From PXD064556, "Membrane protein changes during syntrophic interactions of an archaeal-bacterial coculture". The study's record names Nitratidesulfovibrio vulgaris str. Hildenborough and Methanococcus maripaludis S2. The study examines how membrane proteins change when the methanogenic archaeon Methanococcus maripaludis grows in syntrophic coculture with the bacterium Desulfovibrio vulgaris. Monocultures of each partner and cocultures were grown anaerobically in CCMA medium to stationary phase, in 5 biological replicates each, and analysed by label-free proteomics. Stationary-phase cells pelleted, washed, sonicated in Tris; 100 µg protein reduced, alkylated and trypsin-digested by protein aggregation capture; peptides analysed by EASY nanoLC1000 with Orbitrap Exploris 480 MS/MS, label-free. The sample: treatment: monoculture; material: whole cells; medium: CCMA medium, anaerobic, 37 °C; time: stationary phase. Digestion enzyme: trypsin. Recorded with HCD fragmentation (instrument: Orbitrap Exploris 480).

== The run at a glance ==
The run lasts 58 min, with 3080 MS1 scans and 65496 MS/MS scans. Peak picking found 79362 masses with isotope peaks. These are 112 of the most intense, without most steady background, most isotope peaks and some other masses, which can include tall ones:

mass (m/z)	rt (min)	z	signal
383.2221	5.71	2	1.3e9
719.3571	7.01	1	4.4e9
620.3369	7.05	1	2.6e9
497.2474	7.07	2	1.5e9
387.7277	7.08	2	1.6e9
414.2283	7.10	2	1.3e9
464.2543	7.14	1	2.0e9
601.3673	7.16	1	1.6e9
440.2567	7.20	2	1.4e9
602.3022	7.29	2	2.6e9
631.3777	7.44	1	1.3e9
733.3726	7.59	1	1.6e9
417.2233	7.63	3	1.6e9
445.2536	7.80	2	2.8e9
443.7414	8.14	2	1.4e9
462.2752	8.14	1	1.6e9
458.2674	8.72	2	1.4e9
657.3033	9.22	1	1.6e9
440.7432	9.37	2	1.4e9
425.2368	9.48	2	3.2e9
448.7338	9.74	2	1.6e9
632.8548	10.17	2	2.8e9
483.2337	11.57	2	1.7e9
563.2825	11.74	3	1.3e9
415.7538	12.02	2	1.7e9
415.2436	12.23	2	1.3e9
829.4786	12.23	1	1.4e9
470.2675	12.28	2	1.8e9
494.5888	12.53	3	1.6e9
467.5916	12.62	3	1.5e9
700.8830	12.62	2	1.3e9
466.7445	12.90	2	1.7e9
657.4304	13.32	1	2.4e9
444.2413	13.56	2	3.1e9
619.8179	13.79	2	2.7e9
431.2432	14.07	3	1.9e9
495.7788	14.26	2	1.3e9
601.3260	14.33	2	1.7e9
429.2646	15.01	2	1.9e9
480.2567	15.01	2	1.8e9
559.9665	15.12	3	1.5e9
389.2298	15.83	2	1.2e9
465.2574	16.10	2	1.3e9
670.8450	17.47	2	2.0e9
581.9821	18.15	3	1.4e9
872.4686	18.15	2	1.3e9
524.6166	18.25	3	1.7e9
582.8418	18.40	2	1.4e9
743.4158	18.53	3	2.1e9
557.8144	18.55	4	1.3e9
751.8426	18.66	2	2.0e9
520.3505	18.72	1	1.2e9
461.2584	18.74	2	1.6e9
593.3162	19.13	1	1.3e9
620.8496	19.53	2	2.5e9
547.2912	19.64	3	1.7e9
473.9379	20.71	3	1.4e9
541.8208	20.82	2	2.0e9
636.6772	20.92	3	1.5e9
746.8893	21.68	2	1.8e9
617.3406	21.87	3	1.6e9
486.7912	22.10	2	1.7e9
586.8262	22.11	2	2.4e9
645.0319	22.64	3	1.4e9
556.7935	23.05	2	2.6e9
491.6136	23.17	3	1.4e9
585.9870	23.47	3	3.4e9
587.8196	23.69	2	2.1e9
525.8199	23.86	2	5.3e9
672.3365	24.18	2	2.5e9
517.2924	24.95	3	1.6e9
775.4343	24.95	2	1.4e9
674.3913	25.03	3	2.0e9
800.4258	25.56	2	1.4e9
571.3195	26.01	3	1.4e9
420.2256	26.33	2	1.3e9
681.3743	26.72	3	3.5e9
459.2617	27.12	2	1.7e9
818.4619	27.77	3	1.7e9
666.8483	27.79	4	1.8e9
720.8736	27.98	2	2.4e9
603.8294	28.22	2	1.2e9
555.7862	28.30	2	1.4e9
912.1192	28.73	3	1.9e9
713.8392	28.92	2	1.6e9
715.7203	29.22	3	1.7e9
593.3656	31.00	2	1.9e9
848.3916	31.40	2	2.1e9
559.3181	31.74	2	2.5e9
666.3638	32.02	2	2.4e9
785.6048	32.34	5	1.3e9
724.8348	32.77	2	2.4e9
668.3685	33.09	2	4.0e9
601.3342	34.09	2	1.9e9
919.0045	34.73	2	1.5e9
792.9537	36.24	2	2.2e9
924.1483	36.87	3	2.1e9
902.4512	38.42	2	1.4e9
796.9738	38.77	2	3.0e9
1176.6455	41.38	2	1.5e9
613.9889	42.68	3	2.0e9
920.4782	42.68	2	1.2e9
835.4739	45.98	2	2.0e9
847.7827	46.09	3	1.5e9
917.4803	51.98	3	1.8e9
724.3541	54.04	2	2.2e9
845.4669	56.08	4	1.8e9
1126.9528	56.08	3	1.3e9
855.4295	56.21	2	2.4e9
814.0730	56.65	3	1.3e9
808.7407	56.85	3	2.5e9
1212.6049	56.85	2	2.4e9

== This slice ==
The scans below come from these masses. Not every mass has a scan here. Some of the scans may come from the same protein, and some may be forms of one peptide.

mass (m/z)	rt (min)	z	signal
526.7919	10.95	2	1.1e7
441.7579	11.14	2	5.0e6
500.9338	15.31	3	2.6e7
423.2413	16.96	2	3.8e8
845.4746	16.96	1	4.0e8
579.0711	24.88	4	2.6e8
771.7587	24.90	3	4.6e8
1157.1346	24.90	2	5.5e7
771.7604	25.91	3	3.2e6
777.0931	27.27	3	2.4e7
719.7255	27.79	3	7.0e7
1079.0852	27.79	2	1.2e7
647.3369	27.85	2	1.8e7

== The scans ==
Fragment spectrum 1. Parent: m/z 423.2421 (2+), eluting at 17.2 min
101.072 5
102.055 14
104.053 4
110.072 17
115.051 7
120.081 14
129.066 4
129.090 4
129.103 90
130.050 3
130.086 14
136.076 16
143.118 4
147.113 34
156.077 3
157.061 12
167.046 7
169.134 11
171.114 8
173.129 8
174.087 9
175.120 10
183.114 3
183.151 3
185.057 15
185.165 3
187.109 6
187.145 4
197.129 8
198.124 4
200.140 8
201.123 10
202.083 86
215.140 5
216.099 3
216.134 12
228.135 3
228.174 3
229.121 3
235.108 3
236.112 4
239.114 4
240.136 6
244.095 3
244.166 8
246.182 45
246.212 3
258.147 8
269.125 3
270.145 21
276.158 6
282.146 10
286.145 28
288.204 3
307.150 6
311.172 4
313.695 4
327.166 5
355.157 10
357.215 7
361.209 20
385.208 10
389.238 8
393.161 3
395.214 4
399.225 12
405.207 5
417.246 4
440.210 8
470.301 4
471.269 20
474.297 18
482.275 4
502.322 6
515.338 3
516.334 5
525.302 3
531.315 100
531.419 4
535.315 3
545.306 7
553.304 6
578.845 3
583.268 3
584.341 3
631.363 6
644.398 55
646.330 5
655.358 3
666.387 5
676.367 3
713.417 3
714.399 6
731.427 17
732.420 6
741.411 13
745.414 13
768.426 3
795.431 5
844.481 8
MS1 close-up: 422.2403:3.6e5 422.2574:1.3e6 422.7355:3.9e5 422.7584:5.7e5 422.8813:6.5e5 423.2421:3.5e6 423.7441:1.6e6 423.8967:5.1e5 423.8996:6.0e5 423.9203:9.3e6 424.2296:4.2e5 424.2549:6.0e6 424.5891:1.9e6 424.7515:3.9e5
Identified fragments:
147.113	y1
246.182	y2
361.209	y3
474.297	y4
531.315	y5
644.398	y6
202.083	b2
129.103	y1-H2O
130.086	y1-NH3
313.695	y6-H2O++
741.411	y7-NH3
185.057	b2-NH3
583.268	b6-NH3
174.087	a2
385.208	int(GIDV)
399.225	int(IGID)
What it could be:
  SNIGIDVK (prob. 0.99)
From: Small ribosomal subunit protein uS17 (rps17, Q6LXE4)
Likely interfering peptide: ISKPVNEILEK (3+, m/z 423.92): b2 201.123, y2 276.158, y3 389.238, y4 502.322, y6 745.414, b7 768.426, y7 844.481

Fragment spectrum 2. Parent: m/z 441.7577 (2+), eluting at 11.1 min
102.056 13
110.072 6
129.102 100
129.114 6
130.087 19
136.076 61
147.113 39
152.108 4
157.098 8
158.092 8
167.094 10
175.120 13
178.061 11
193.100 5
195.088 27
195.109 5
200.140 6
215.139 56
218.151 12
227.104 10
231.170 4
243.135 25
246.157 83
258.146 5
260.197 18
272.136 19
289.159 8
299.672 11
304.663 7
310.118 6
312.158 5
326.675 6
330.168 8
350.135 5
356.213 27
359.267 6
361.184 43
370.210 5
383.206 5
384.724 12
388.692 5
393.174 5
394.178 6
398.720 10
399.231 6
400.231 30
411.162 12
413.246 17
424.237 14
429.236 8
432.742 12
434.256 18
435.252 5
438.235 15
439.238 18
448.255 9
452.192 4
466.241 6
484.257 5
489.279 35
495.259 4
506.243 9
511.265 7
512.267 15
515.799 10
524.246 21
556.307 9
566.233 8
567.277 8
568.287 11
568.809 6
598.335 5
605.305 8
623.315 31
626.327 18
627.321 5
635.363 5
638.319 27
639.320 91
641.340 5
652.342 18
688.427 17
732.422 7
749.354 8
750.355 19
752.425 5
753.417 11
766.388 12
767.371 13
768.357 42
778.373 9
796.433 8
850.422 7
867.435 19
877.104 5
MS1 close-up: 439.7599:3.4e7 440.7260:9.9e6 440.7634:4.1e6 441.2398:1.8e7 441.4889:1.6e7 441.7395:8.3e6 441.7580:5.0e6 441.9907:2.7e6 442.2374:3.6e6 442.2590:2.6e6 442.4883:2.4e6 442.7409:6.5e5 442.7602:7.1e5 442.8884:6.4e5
Identified fragments:
147.113	y1
260.197	y2
359.267	y3
688.427	y6
413.246	y7++
195.088	b2
310.118	b3
411.162	b4
524.246	b5
623.315	b6
312.158	b6++
129.102	y1-H2O
130.087	y1-NH3
506.243	b5-H2O
605.305	b6-H2O
167.094	a2
110.072	imm H
What it could be:
  GHDTIVIK (prob. 0.50)
  GHDTIVLK (prob. 0.50)
Leucine and isoleucine cannot be told apart here.
From: Small ribosomal subunit protein uS17 (rps17, Q6LXE4)
Likely interfering peptide: RDKPELGVTNYKDAR (4+, m/z 441.24): y1 175.120, y2 246.157, b2 272.136, y3 361.184, b3 400.231, y4 489.279, b5 626.327, y5 652.342, y6 766.388, b7 796.433, y7 867.435

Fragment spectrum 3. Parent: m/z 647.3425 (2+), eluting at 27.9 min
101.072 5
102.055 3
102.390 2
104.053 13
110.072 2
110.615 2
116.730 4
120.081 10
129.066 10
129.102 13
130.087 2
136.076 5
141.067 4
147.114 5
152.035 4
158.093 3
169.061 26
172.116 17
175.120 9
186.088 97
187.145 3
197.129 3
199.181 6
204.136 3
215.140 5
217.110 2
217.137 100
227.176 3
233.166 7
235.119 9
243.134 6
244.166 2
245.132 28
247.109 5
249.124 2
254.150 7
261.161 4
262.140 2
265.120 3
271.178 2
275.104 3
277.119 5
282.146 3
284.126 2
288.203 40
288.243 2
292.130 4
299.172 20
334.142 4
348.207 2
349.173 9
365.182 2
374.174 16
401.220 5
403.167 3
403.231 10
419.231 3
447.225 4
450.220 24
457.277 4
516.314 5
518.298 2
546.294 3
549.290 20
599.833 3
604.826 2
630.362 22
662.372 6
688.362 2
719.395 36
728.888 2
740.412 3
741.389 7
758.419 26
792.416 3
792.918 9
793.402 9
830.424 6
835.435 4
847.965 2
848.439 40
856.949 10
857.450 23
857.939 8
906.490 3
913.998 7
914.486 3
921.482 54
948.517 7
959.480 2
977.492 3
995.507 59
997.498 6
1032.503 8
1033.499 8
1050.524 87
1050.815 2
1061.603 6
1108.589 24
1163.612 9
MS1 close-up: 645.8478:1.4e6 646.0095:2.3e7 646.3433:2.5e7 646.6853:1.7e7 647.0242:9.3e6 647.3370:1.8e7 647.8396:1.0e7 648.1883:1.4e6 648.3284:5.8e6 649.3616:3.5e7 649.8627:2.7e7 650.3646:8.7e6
Identified fragments:
147.114	y1
262.140	y2
349.173	y3
450.220	y4
549.290	y5
662.372	y6
719.395	y7
848.439	y8
995.507	y9
1108.589	y10
186.088	b2
299.172	b3
129.102	y1-H2O
130.087	y1-NH3
830.424	y8-H2O
977.492	y9-H2O
169.061	b2-NH3
282.146	b3-NH3
158.093	a2
271.178	a3
334.142	int(FEG)
447.225	int(IFEG)
101.072	imm Q
102.055	imm E
120.081	imm F
What it could be:
  GQIFEGIVTSDK (prob. 0.99)
From: Small ribosomal subunit protein uS17 (rps17, Q6LXE4)
Likely interfering peptide: MIEYQNLDIR (2+, m/z 647.83): y1 175.120, b2 245.132, y2 288.203, b3 374.174, y3 403.231, y4 516.314, y5 630.362, y6 758.419, y7 921.482, y8 1050.524, y9 1163.612

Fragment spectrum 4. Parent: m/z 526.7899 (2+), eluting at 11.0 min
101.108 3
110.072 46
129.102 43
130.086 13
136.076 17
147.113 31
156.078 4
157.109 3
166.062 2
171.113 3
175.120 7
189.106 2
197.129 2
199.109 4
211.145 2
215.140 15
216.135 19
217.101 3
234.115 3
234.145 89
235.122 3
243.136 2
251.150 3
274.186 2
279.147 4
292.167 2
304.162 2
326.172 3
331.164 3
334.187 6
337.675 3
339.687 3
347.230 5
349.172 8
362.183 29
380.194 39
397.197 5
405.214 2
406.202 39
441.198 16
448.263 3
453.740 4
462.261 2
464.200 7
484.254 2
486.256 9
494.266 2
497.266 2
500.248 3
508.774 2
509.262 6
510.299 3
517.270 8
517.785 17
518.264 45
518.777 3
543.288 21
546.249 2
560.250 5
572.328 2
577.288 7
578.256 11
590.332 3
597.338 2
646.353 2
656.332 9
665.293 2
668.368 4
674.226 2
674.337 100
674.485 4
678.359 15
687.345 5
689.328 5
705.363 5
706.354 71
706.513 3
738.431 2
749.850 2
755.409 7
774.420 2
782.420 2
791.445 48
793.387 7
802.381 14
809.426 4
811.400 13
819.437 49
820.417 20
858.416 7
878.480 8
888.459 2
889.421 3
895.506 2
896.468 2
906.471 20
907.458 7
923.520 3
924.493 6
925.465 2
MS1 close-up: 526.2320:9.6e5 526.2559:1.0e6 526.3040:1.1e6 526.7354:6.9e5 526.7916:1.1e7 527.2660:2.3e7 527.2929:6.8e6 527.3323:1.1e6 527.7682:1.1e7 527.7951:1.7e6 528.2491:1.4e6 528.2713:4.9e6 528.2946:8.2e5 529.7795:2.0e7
Identified fragments:
147.113	y1
234.145	y2
347.230	y3
510.299	y4
668.368	y6
896.468	y8
543.288	b5
706.354	b6
819.437	b7
906.471	b8
453.740	b8++
129.102	y1-H2O
130.086	y1-NH3
216.135	y2-H2O
326.172	y6-NH3++
235.122	b4-NH3++
689.328	b6-NH3
888.459	b8-H2O
678.359	a6
791.445	a7
878.480	a8
517.785	precursor-H2O++
101.108	imm K
136.076	imm Y
What it could be:
  REVTGYISK (prob. 0.99)
From: Small ribosomal subunit protein uS17 (rps17, Q6LXE4)
Likely interfering peptide: EIHPLDDSK (2+, m/z 527.27): b2 243.136, y3 349.172, b3 380.194, y4 464.200, y5 577.288, b5 590.332, y6 674.337, b6 705.363, y7 811.400

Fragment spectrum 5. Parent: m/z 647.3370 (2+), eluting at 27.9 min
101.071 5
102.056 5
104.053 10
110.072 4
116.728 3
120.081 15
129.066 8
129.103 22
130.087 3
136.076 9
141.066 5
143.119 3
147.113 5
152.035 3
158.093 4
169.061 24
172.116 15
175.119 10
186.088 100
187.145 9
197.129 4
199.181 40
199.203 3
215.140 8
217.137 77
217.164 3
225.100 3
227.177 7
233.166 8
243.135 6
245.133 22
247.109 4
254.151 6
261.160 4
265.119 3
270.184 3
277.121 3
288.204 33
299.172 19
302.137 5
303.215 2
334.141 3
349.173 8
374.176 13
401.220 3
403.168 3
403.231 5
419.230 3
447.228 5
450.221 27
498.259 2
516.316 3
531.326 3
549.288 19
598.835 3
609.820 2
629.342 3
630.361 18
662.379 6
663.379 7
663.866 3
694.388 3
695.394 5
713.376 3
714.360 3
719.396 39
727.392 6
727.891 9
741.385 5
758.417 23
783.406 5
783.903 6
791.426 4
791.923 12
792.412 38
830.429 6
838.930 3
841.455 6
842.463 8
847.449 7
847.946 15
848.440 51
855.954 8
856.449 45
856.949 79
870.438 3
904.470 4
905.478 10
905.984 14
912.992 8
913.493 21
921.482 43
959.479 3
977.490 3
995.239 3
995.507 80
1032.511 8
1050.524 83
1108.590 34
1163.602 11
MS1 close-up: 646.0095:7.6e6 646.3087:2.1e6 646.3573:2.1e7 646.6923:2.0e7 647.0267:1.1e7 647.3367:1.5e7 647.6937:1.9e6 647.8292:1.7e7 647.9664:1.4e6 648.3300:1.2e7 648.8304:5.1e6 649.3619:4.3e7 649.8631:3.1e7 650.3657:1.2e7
Same precursor as scan 3 and at about the same time. Recurring here: that scan's y3, y4, y5, y6, y7, y8, y9 and y10.
Identified fragments:
147.113	y1
349.173	y3
450.221	y4
549.288	y5
662.379	y6
719.396	y7
848.440	y8
995.507	y9
498.259	y9++
1108.590	y10
186.088	b2
299.172	b3
129.103	y1-H2O
130.087	y1-NH3
830.429	y8-H2O
977.490	y9-H2O
609.820	y11-H2O++
169.061	b2-NH3
158.093	a2
270.184	int(GIV)
334.141	int(FEG)
447.228	int(IFEG)
101.071	imm Q
102.056	imm E
120.081	imm F
What it could be:
  GQIFEGIVTSDK (prob. 0.99)
From: Small ribosomal subunit protein uS17 (rps17, Q6LXE4)
Likely interfering peptide: MIEYQNLDIR (2+, m/z 647.83): y1 175.119, b2 245.133, y2 288.204, b3 374.176, y3 403.231, y4 516.316, y5 630.361, y6 758.417, y7 921.482, y8 1050.524, y9 1163.602

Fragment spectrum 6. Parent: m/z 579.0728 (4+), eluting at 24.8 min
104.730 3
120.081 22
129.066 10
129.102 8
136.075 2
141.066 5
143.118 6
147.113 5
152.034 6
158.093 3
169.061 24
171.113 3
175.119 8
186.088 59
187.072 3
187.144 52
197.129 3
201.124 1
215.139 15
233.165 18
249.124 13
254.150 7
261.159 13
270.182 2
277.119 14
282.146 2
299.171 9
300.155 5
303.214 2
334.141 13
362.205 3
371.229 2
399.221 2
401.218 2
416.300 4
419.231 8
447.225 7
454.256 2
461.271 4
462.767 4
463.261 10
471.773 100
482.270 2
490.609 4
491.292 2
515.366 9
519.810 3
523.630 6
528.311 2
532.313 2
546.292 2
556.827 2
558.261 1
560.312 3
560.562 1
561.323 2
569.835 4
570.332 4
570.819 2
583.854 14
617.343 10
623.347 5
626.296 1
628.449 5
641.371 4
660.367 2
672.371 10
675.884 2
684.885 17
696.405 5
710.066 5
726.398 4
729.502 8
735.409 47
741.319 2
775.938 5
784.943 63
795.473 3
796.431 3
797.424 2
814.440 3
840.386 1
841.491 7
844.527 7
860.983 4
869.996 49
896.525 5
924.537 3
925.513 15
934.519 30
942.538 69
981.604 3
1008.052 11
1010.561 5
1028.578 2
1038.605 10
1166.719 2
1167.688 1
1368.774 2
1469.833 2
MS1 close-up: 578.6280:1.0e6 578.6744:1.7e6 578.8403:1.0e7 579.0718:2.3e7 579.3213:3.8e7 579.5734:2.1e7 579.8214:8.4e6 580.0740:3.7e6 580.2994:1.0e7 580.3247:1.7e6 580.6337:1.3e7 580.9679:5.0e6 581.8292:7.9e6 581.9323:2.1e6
Compared with scan 3, the neutral mass is about 1019.59 Da heavier. Shared peaks include that scan's b2 and b3. Moved by the same mass: scan 3's y3 to 1368.774 (y12 here).
Identified fragments:
175.119	y1
303.214	y2
416.300	y3
515.366	y4
628.449	y5
729.502	y6
844.527	y7
491.292	y8++
1038.605	y9
519.810	y9++
583.854	y10++
641.371	y11++
1368.774	y12
684.885	y12++
735.409	y13++
490.609	y13+++
784.943	y14++
523.630	y14+++
841.491	y15++
561.323	y15+++
869.996	y16++
934.519	y17++
623.347	y17+++
1008.052	y18++
672.371	y18+++
710.066	y19+++
186.088	b2
299.171	b3
675.884	y12-H2O++
726.398	y13-H2O++
775.938	y14-H2O++
860.983	y16-H2O++
925.513	y17-H2O++
169.061	b2-NH3
282.146	b3-NH3
558.261	b5-NH3
158.093	a2
143.118	int(GI-CO)
171.113	int(GI)
187.072	int(EG)
187.144	int(TI-CO)
197.129	int(TI-H2O)
201.124	int(VT)
215.139	int(TI)
233.165	int(IF-CO)
249.124	int(FE-CO)
261.159	int(IF)
270.182	int(GIV)
277.119	int(FE)
300.155	int(EGI)
334.141	int(FEG)
371.229	int(GIVT)
399.221	int(EGIV)
447.225	int(IFEG)
120.081	imm F
What it could be:
  GQIFEGIVTSDKGHDTIVIKR (prob. 0.99)
From: Small ribosomal subunit protein uS17 (rps17, Q6LXE4)

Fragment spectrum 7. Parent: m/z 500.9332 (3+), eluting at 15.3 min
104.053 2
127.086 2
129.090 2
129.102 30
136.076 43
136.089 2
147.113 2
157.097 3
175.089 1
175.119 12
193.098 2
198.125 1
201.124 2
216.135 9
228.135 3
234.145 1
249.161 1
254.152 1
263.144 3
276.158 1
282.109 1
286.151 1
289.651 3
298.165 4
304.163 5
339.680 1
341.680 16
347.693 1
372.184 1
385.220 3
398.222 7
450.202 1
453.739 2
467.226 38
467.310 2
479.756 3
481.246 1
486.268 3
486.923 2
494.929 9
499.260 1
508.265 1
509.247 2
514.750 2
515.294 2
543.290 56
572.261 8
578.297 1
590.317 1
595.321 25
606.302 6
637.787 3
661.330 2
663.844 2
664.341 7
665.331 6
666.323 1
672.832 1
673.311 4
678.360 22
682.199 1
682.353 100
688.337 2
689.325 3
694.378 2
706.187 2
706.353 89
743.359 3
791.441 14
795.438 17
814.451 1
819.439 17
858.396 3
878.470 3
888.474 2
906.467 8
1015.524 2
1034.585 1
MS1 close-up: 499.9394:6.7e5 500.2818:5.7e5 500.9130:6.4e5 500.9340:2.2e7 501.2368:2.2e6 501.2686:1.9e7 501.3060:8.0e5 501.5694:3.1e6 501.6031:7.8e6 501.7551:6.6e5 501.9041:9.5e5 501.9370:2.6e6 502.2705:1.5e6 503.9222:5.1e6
Relative to scan 4, this peptide measures about 448.21 Da heavier. The peaks in common include that scan's b5, b6, b7, b8 and b8++. Moved by the same mass: scan 4's y1 to 595.321 (y4 here), y2 to 682.353 (y5 here), y3 to 795.438 (y6 here).
Identified fragments:
175.119	y1
304.163	y2
467.226	y3
595.321	y4
298.165	y4++
682.353	y5
341.680	y5++
795.438	y6
398.222	y6++
479.756	y7++
1015.524	y8
508.265	y8++
286.151	b2
385.220	b3
486.268	b4
543.290	b5
706.353	b6
819.439	b7
906.467	b8
453.739	b8++
663.844	b11++
450.202	y3-NH3
578.297	y4-NH3
289.651	y4-NH3++
664.341	y5-H2O
665.331	y5-NH3
499.260	y8-H2O++
263.144	b5-H2O++
688.337	b6-H2O
689.325	b6-NH3
590.317	b10-H2O++
515.294	a5
678.360	a6
791.441	a7
878.470	a8
494.929	precursor-H2O+++
198.125	int(SK-H2O)
201.124	int(VT)
216.135	int(SK)
136.076	imm Y
What it could be:
  REVTGYISKYER (prob. 0.99)
From: Small ribosomal subunit protein uS17 (rps17, Q6LXE4)
Likely interfering peptide: GVAMNAVDHPYGGGR (3+, m/z 500.91): b2 157.097, b3 228.135, y5 509.247, y6 606.302, y7 743.359

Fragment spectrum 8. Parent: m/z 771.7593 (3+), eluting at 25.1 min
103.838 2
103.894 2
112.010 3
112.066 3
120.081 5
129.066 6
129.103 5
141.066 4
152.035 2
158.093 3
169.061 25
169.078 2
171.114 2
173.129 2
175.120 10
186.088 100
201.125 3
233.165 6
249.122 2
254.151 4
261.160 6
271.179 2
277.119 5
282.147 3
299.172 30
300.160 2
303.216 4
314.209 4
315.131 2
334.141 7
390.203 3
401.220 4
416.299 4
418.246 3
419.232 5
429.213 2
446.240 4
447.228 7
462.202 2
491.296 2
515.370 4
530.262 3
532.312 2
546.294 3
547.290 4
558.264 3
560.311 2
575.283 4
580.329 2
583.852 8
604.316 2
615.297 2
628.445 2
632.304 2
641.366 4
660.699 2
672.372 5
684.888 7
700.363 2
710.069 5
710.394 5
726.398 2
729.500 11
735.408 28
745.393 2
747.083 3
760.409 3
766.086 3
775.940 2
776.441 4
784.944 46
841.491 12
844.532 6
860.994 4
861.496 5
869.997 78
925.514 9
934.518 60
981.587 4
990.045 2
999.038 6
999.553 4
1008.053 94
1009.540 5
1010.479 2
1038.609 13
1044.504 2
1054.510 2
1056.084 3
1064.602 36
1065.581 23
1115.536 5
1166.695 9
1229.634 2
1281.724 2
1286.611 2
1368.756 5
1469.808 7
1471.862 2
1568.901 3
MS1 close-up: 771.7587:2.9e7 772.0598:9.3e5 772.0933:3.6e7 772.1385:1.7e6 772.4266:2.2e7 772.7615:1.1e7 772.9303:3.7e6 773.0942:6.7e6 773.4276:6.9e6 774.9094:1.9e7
The same neutral mass as scan 6, at another charge and at about the same time. Recurring here: scan 6's y13++, y14++, y15++, y16++, y17++, y18++, y18+++ and y19+++.
Identified fragments:
175.120	y1
303.216	y2
416.299	y3
515.370	y4
628.445	y5
729.500	y6
844.532	y7
981.587	y8
491.296	y8++
1038.609	y9
1166.695	y10
583.852	y10++
1281.724	y11
641.366	y11++
1368.756	y12
684.888	y12++
1469.808	y13
735.408	y13++
784.944	y14++
841.491	y15++
869.997	y16++
934.518	y17++
1008.053	y18++
672.372	y18+++
1064.602	y19++
710.069	y19+++
186.088	b2
299.172	b3
446.240	b4
575.283	b5
632.304	b6
745.393	b7
726.398	y13-H2O++
775.940	y14-H2O++
776.441	y14-NH3++
860.994	y16-H2O++
925.514	y17-H2O++
999.038	y18-H2O++
1056.084	y19-NH3++
169.061	b2-NH3
282.147	b3-NH3
429.213	b4-NH3
558.264	b5-NH3
158.093	a2
271.179	a3
418.246	a4
547.290	a5
766.086	precursor-NH3+++
171.114	int(GI)
173.129	int(VT-CO)
201.125	int(VT)
233.165	int(IF-CO)
249.122	int(FE-CO)
261.160	int(IF)
277.119	int(FE)
314.209	int(IVT)
334.141	int(FEG)
390.203	int(IFE)
447.228	int(IFEG)
120.081	imm F
861.496	y16-H2O++ 13C
What it could be:
  GQIFEGIVTSDKGHDTIVIKR (prob. 0.99)
From: Small ribosomal subunit protein uS17 (rps17, Q6LXE4)

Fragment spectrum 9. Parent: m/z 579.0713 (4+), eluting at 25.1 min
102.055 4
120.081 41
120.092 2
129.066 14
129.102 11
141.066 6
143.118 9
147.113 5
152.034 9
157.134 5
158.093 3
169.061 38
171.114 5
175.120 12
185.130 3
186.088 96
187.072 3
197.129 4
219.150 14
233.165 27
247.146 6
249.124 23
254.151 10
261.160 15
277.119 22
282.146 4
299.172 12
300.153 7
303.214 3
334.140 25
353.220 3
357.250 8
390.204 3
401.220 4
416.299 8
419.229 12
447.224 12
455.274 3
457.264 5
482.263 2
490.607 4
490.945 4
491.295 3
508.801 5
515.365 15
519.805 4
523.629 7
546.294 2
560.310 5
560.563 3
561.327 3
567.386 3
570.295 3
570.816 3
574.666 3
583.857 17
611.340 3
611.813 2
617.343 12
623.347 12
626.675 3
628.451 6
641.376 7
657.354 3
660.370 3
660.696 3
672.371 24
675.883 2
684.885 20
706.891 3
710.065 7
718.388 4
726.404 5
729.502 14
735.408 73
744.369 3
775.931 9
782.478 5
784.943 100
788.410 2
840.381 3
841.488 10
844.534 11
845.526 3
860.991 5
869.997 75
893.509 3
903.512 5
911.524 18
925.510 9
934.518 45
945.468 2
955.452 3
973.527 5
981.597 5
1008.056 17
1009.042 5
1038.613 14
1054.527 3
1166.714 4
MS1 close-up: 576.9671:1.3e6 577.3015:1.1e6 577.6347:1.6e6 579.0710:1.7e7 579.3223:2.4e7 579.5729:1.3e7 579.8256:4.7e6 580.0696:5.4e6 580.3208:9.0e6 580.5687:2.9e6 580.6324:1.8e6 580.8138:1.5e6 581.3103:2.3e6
The same neutral mass as scan 8, at another charge and at about the same time. The peaks in common include scan 8's y13++, y14++, y15++, y16++, y17++, y18++, y18+++ and y19+++.
Identified fragments:
175.120	y1
303.214	y2
416.299	y3
515.365	y4
628.451	y5
729.502	y6
844.534	y7
981.597	y8
491.295	y8++
1038.613	y9
519.805	y9++
1166.714	y10
583.857	y10++
641.376	y11++
684.885	y12++
735.408	y13++
490.607	y13+++
784.943	y14++
523.629	y14+++
841.488	y15++
561.327	y15+++
869.997	y16++
934.518	y17++
623.347	y17+++
1008.056	y18++
672.371	y18+++
710.065	y19+++
186.088	b2
299.172	b3
675.883	y12-H2O++
726.404	y13-H2O++
775.931	y14-H2O++
860.991	y16-H2O++
925.510	y17-H2O++
169.061	b2-NH3
282.146	b3-NH3
158.093	a2
143.118	int(GI-CO)
171.114	int(GI)
187.072	int(EG)
233.165	int(IF-CO)
249.124	int(FE-CO)
261.160	int(IF)
277.119	int(FE)
334.140	int(FEG)
390.204	int(IFE)
447.224	int(IFEG)
102.055	imm E
120.081	imm F
490.945	y13+++ 13C
What it could be:
  GQIFEGIVTSDKGHDTIVIKR (prob. 0.99)
From: Small ribosomal subunit protein uS17 (rps17, Q6LXE4)

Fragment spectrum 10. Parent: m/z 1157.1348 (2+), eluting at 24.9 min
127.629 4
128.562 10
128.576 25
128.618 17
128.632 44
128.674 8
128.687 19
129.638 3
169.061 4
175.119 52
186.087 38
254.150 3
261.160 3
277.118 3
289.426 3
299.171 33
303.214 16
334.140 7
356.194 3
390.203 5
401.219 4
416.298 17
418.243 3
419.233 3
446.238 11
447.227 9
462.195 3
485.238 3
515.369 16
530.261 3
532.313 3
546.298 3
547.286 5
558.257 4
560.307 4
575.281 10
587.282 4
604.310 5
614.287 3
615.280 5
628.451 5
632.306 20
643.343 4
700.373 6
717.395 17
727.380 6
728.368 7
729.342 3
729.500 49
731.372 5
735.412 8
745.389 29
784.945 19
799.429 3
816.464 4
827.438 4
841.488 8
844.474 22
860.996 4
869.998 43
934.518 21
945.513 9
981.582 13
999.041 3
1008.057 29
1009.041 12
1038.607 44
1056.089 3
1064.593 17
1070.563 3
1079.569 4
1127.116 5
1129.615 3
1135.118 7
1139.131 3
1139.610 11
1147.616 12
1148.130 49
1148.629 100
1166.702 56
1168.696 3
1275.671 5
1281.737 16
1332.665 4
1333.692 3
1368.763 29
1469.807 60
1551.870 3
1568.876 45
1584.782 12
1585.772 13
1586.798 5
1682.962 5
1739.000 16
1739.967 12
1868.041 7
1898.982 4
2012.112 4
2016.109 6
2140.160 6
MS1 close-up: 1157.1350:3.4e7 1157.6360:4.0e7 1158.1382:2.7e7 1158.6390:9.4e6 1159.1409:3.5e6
The same neutral mass as scan 8, in a different charge state and at about the same time. The peaks in common include that scan's y13, y13++, y14++, y15++, y16++, y17++, y18++ and y19++.
Identified fragments:
175.119	y1
303.214	y2
416.298	y3
515.369	y4
628.451	y5
729.500	y6
981.582	y8
1038.607	y9
1166.702	y10
1281.737	y11
1368.763	y12
1469.807	y13
735.412	y13++
1568.876	y14
784.945	y14++
841.488	y15++
1739.000	y16
869.998	y16++
1868.041	y17
934.518	y17++
1008.057	y18++
1064.593	y19++
186.087	b2
299.171	b3
446.238	b4
575.281	b5
632.306	b6
745.389	b7
945.513	b9
1275.671	b12
1332.665	b13
1584.782	b15
1551.870	y14-NH3
860.996	y16-H2O++
999.041	y18-H2O++
1056.089	y19-NH3++
169.061	b2-NH3
558.257	b5-NH3
614.287	b6-H2O
615.280	b6-NH3
727.380	b7-H2O
728.368	b7-NH3
827.438	b8-NH3
418.243	a4
547.286	a5
604.310	a6
717.395	a7
1148.130	precursor-H2O++
1148.629	precursor-NH3++
261.160	int(IF)
277.118	int(FE)
334.140	int(FEG)
390.203	int(IFE)
447.227	int(IFEG)
1585.772	b15 13C
What it could be:
  GQIFEGIVTSDKGHDTIVIKR (prob. 0.99)
From: Small ribosomal subunit protein uS17 (rps17, Q6LXE4)

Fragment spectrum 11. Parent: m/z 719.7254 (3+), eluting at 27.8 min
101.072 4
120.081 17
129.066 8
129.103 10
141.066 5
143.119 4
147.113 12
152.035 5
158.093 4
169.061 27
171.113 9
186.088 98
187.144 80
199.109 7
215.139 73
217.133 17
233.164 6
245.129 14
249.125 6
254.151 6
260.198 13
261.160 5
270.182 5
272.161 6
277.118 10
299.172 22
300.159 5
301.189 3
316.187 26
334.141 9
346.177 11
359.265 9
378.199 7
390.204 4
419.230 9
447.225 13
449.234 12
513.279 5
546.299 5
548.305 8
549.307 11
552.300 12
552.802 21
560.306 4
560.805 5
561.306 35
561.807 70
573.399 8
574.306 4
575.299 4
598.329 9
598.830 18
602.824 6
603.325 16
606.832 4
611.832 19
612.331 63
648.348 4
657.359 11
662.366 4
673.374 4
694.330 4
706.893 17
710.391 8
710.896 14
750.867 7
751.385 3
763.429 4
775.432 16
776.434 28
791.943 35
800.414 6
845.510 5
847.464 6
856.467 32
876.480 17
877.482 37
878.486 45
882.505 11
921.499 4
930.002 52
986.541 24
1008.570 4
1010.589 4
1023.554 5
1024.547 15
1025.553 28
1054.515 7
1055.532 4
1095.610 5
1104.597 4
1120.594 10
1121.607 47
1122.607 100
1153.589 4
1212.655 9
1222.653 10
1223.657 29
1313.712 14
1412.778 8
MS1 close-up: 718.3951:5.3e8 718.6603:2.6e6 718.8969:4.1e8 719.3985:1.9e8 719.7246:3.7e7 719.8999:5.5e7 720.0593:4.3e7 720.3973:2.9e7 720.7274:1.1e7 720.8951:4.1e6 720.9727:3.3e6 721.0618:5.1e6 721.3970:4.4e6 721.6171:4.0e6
Relative to scan 10, the neutral mass is about 156.10 Da lighter. The peaks in common include that scan's b2 and b3. Shifted by that mass: scan 10's y2 to 147.113 (y1 here), y3 to 260.198 (y2 here), y4 to 359.265 (y3 here), y6 to 573.399 (y5 here), y9 to 882.505 (y8 here).
Identified fragments:
147.113	y1
260.198	y2
359.265	y3
573.399	y5
882.505	y8
1010.589	y9
1212.655	y11
606.832	y11++
1313.712	y12
657.359	y12++
1412.778	y13
706.893	y13++
763.429	y14++
791.943	y15++
856.467	y16++
930.002	y17++
986.541	y18++
186.088	b2
299.172	b3
129.103	y1-H2O
648.348	y12-H2O++
847.464	y16-H2O++
169.061	b2-NH3
158.093	a2
270.182	int(GIV)
334.141	int(FEG)
390.204	int(IFE)
447.225	int(IFEG)
101.072	imm Q
120.081	imm F
What it could be:
  GQIFEGIVTSDKGHDTIVIK (prob. 0.99)
From: Small ribosomal subunit protein uS17 (rps17, Q6LXE4)
Likely interfering peptide: TITPFTGGIVASGSK (2+, m/z 718.40): b2 215.139, b3 316.187, y4 378.199, y5 449.234, y6 548.305, b5 560.306, y9 775.432, y10 876.480, y11 1023.554, y12 1120.594

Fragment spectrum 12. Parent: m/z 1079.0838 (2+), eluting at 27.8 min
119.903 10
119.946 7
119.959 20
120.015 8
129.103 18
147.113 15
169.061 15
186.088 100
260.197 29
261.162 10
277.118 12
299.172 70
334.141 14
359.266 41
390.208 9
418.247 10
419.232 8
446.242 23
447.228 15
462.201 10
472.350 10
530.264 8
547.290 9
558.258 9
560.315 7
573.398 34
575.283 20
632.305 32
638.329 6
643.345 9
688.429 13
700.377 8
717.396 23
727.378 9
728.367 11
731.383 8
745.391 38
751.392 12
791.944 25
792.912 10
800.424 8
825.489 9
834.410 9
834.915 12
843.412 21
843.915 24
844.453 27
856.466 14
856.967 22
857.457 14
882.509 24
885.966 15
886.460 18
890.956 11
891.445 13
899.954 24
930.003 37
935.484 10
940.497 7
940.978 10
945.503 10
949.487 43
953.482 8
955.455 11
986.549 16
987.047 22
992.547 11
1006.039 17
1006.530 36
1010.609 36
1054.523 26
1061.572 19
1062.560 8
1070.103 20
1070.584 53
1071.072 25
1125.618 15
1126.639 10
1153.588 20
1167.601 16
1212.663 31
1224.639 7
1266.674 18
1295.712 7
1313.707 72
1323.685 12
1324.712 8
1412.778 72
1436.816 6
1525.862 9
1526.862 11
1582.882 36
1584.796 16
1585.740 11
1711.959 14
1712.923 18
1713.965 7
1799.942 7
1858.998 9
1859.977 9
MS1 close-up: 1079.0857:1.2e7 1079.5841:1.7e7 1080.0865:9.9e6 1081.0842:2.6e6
Same neutral mass as scan 11, at another charge and at about the same time. Recurring here: scan 11's y9, y11, y12, y13, y15++, y16++, y17++ and y18++.
Identified fragments:
147.113	y1
260.197	y2
359.266	y3
472.350	y4
573.398	y5
688.429	y6
825.489	y7
882.509	y8
1010.609	y9
1125.618	y10
1212.663	y11
1313.707	y12
1412.778	y13
1525.862	y14
1582.882	y15
791.944	y15++
856.466	y16++
1858.998	y17
930.003	y17++
986.549	y18++
186.088	b2
299.172	b3
446.242	b4
575.283	b5
632.305	b6
745.391	b7
844.453	b8
945.503	b9
638.329	b12++
843.412	b16++
899.954	b17++
949.487	b18++
1006.039	b19++
129.103	y1-H2O
169.061	b2-NH3
558.258	b5-NH3
727.378	b7-H2O
728.367	b7-NH3
834.410	b16-H2O++
890.956	b17-H2O++
891.445	b17-NH3++
940.978	b18-NH3++
418.247	a4
547.290	a5
717.396	a7
261.162	int(IF)
277.118	int(FE)
334.141	int(FEG)
447.228	int(IFEG)
834.915	b16-H2O++ 13C
843.915	b16++ 13C
856.967	y16++ 13C
987.047	y18++ 13C
1526.862	y14 13C
What it could be:
  GQIFEGIVTSDKGHDTIVIK (prob. 0.99)
From: Small ribosomal subunit protein uS17 (rps17, Q6LXE4)

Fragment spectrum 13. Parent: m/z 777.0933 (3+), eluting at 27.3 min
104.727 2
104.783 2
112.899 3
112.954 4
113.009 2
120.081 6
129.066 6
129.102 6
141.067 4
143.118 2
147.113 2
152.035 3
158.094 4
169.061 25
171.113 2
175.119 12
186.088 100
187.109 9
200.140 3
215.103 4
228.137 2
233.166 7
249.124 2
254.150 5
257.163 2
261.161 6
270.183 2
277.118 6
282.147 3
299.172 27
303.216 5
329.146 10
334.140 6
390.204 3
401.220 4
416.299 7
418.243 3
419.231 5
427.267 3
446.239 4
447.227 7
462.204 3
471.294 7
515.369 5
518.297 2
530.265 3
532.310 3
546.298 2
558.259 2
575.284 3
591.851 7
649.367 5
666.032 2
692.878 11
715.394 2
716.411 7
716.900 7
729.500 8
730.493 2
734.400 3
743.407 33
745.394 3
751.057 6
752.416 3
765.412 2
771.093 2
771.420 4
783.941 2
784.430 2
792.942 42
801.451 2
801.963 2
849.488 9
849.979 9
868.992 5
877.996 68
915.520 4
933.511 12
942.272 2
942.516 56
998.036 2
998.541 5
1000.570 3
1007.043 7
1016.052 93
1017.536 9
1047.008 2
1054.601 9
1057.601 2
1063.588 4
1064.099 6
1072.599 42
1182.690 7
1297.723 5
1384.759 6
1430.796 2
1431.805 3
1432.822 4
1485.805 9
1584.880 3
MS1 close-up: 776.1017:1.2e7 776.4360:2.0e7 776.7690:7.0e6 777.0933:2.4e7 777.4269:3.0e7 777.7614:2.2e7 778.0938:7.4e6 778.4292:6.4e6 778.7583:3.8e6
Relative to scan 6, this peptide measures about 16.00 Da heavier. Shared peaks include that scan's b2, b3, y1, y2, y3, y4 and y6. Shifted by that mass, divided by the ion's charge: scan 6's y9 to 1054.601, y10++ to 591.851, y11++ to 649.367, y12 to 1384.759, y12++ to 692.878.
Identified fragments:
175.119	y1
303.216	y2
416.299	y3
515.369	y4
729.500	y6
1054.601	y9
1182.690	y10
591.851	y10++
1297.723	y11
649.367	y11++
1384.759	y12
692.878	y12++
1485.805	y13
743.407	y13++
1584.880	y14
792.942	y14++
849.488	y15++
877.996	y16++
942.516	y17++
1016.052	y18++
1072.599	y19++
715.394	y19+++
186.088	b2
299.172	b3
446.239	b4
575.284	b5
745.394	b7
200.140	y3-NH3++
734.400	y13-H2O++
783.941	y14-H2O++
784.430	y14-NH3++
868.992	y16-H2O++
933.511	y17-H2O++
1007.043	y18-H2O++
1063.588	y19-H2O++
169.061	b2-NH3
282.147	b3-NH3
558.259	b5-NH3
158.094	a2
418.243	a4
771.093	precursor-H2O+++
771.420	precursor-NH3+++
143.118	int(GI-CO)
171.113	int(GI)
233.166	int(IF-CO)
249.124	int(FE-CO)
261.161	int(IF)
270.183	int(GIV)
277.118	int(FE)
334.140	int(FEG)
390.204	int(IFE)
447.227	int(IFEG)
120.081	imm F
1064.099	y19-H2O++ 13C
What it could be:
  GQIFEGIVTSDKGH(+15.99)DTIVIKR (prob. 0.70)
From: Small ribosomal subunit protein uS17 (rps17, Q6LXE4), if the peptide is right

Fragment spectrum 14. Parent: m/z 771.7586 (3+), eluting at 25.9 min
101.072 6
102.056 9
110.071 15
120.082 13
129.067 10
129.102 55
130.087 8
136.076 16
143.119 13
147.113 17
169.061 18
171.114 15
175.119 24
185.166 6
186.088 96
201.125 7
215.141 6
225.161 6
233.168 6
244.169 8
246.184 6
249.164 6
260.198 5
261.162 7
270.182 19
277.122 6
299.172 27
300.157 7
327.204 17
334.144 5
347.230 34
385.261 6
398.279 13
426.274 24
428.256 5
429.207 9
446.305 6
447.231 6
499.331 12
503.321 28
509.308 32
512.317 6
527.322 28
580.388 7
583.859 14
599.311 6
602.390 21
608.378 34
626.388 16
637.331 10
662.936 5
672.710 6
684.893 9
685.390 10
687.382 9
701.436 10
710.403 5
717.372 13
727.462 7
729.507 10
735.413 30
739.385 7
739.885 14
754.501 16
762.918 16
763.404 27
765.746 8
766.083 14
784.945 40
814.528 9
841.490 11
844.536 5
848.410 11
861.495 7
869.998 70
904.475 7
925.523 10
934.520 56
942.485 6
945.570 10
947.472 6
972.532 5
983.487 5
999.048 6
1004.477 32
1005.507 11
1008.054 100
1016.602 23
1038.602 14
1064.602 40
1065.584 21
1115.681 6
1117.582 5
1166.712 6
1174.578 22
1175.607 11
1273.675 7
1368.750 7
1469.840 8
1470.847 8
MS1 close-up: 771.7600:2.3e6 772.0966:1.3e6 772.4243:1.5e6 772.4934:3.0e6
The same neutral mass as scan 10, at another charge. Shared peaks include that scan's y12, y13++, y14++, y15++, y16++, y17++, y18++ and y19++.
Identified fragments:
175.119	y1
729.507	y6
844.536	y7
1038.602	y9
1166.712	y10
583.859	y10++
1368.750	y12
684.893	y12++
735.413	y13++
784.945	y14++
841.490	y15++
869.998	y16++
934.520	y17++
1008.054	y18++
1064.602	y19++
186.088	b2
299.172	b3
861.495	y16-NH3++
925.523	y17-H2O++
999.048	y18-H2O++
169.061	b2-NH3
429.207	b4-NH3
765.746	precursor-H2O+++
766.083	precursor-NH3+++
201.125	int(VT)
215.141	int(TI)
233.168	int(IF-CO)
261.162	int(IF)
277.122	int(FE)
300.157	int(EGI)
334.144	int(FEG)
101.072	imm Q
102.056	imm E
110.071	imm H
120.082	imm F
685.390	y12++ 13C
What it could be:
  GQIFEGIVTSDKGHDTIVIKR (prob. 0.99)
From: Small ribosomal subunit protein uS17 (rps17, Q6LXE4)
Likely interfering peptide: VAVVGIGVMGYNHAR (2+, m/z 771.92): b2 171.114, b3 270.182, b5 426.274, y9 1004.477, y11 1174.578

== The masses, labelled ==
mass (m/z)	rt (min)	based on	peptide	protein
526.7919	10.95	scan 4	REVTGYISK	rps17
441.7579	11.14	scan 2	GHDTIVIK (I or L uncertain)	rps17
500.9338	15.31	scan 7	REVTGYISKYER	rps17
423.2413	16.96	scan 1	SNIGIDVK	rps17
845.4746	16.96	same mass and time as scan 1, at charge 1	SNIGIDVK	rps17
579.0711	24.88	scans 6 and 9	GQIFEGIVTSDKGHDTIVIKR	rps17
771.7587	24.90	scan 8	GQIFEGIVTSDKGHDTIVIKR	rps17
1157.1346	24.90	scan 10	GQIFEGIVTSDKGHDTIVIKR	rps17
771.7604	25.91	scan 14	GQIFEGIVTSDKGHDTIVIKR	rps17
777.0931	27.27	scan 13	GQIFEGIVTSDKGH(+15.99)DTIVIKR (uncertain)	rps17, if the peptide is right
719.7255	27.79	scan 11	GQIFEGIVTSDKGHDTIVIK	rps17
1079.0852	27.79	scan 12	GQIFEGIVTSDKGHDTIVIK	rps17
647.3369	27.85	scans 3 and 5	GQIFEGIVTSDK	rps17

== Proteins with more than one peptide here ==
- Scans 1, 2, 3, 4, 5, 6, 7, 8, 9, 10, 11, 12 and 14: 7 peptides of Small ribosomal subunit protein uS17 (rps17, Q6LXE4). These scans cover residues 2-9 and 30-61 of its 109 residues. Scan 13 may belong here too.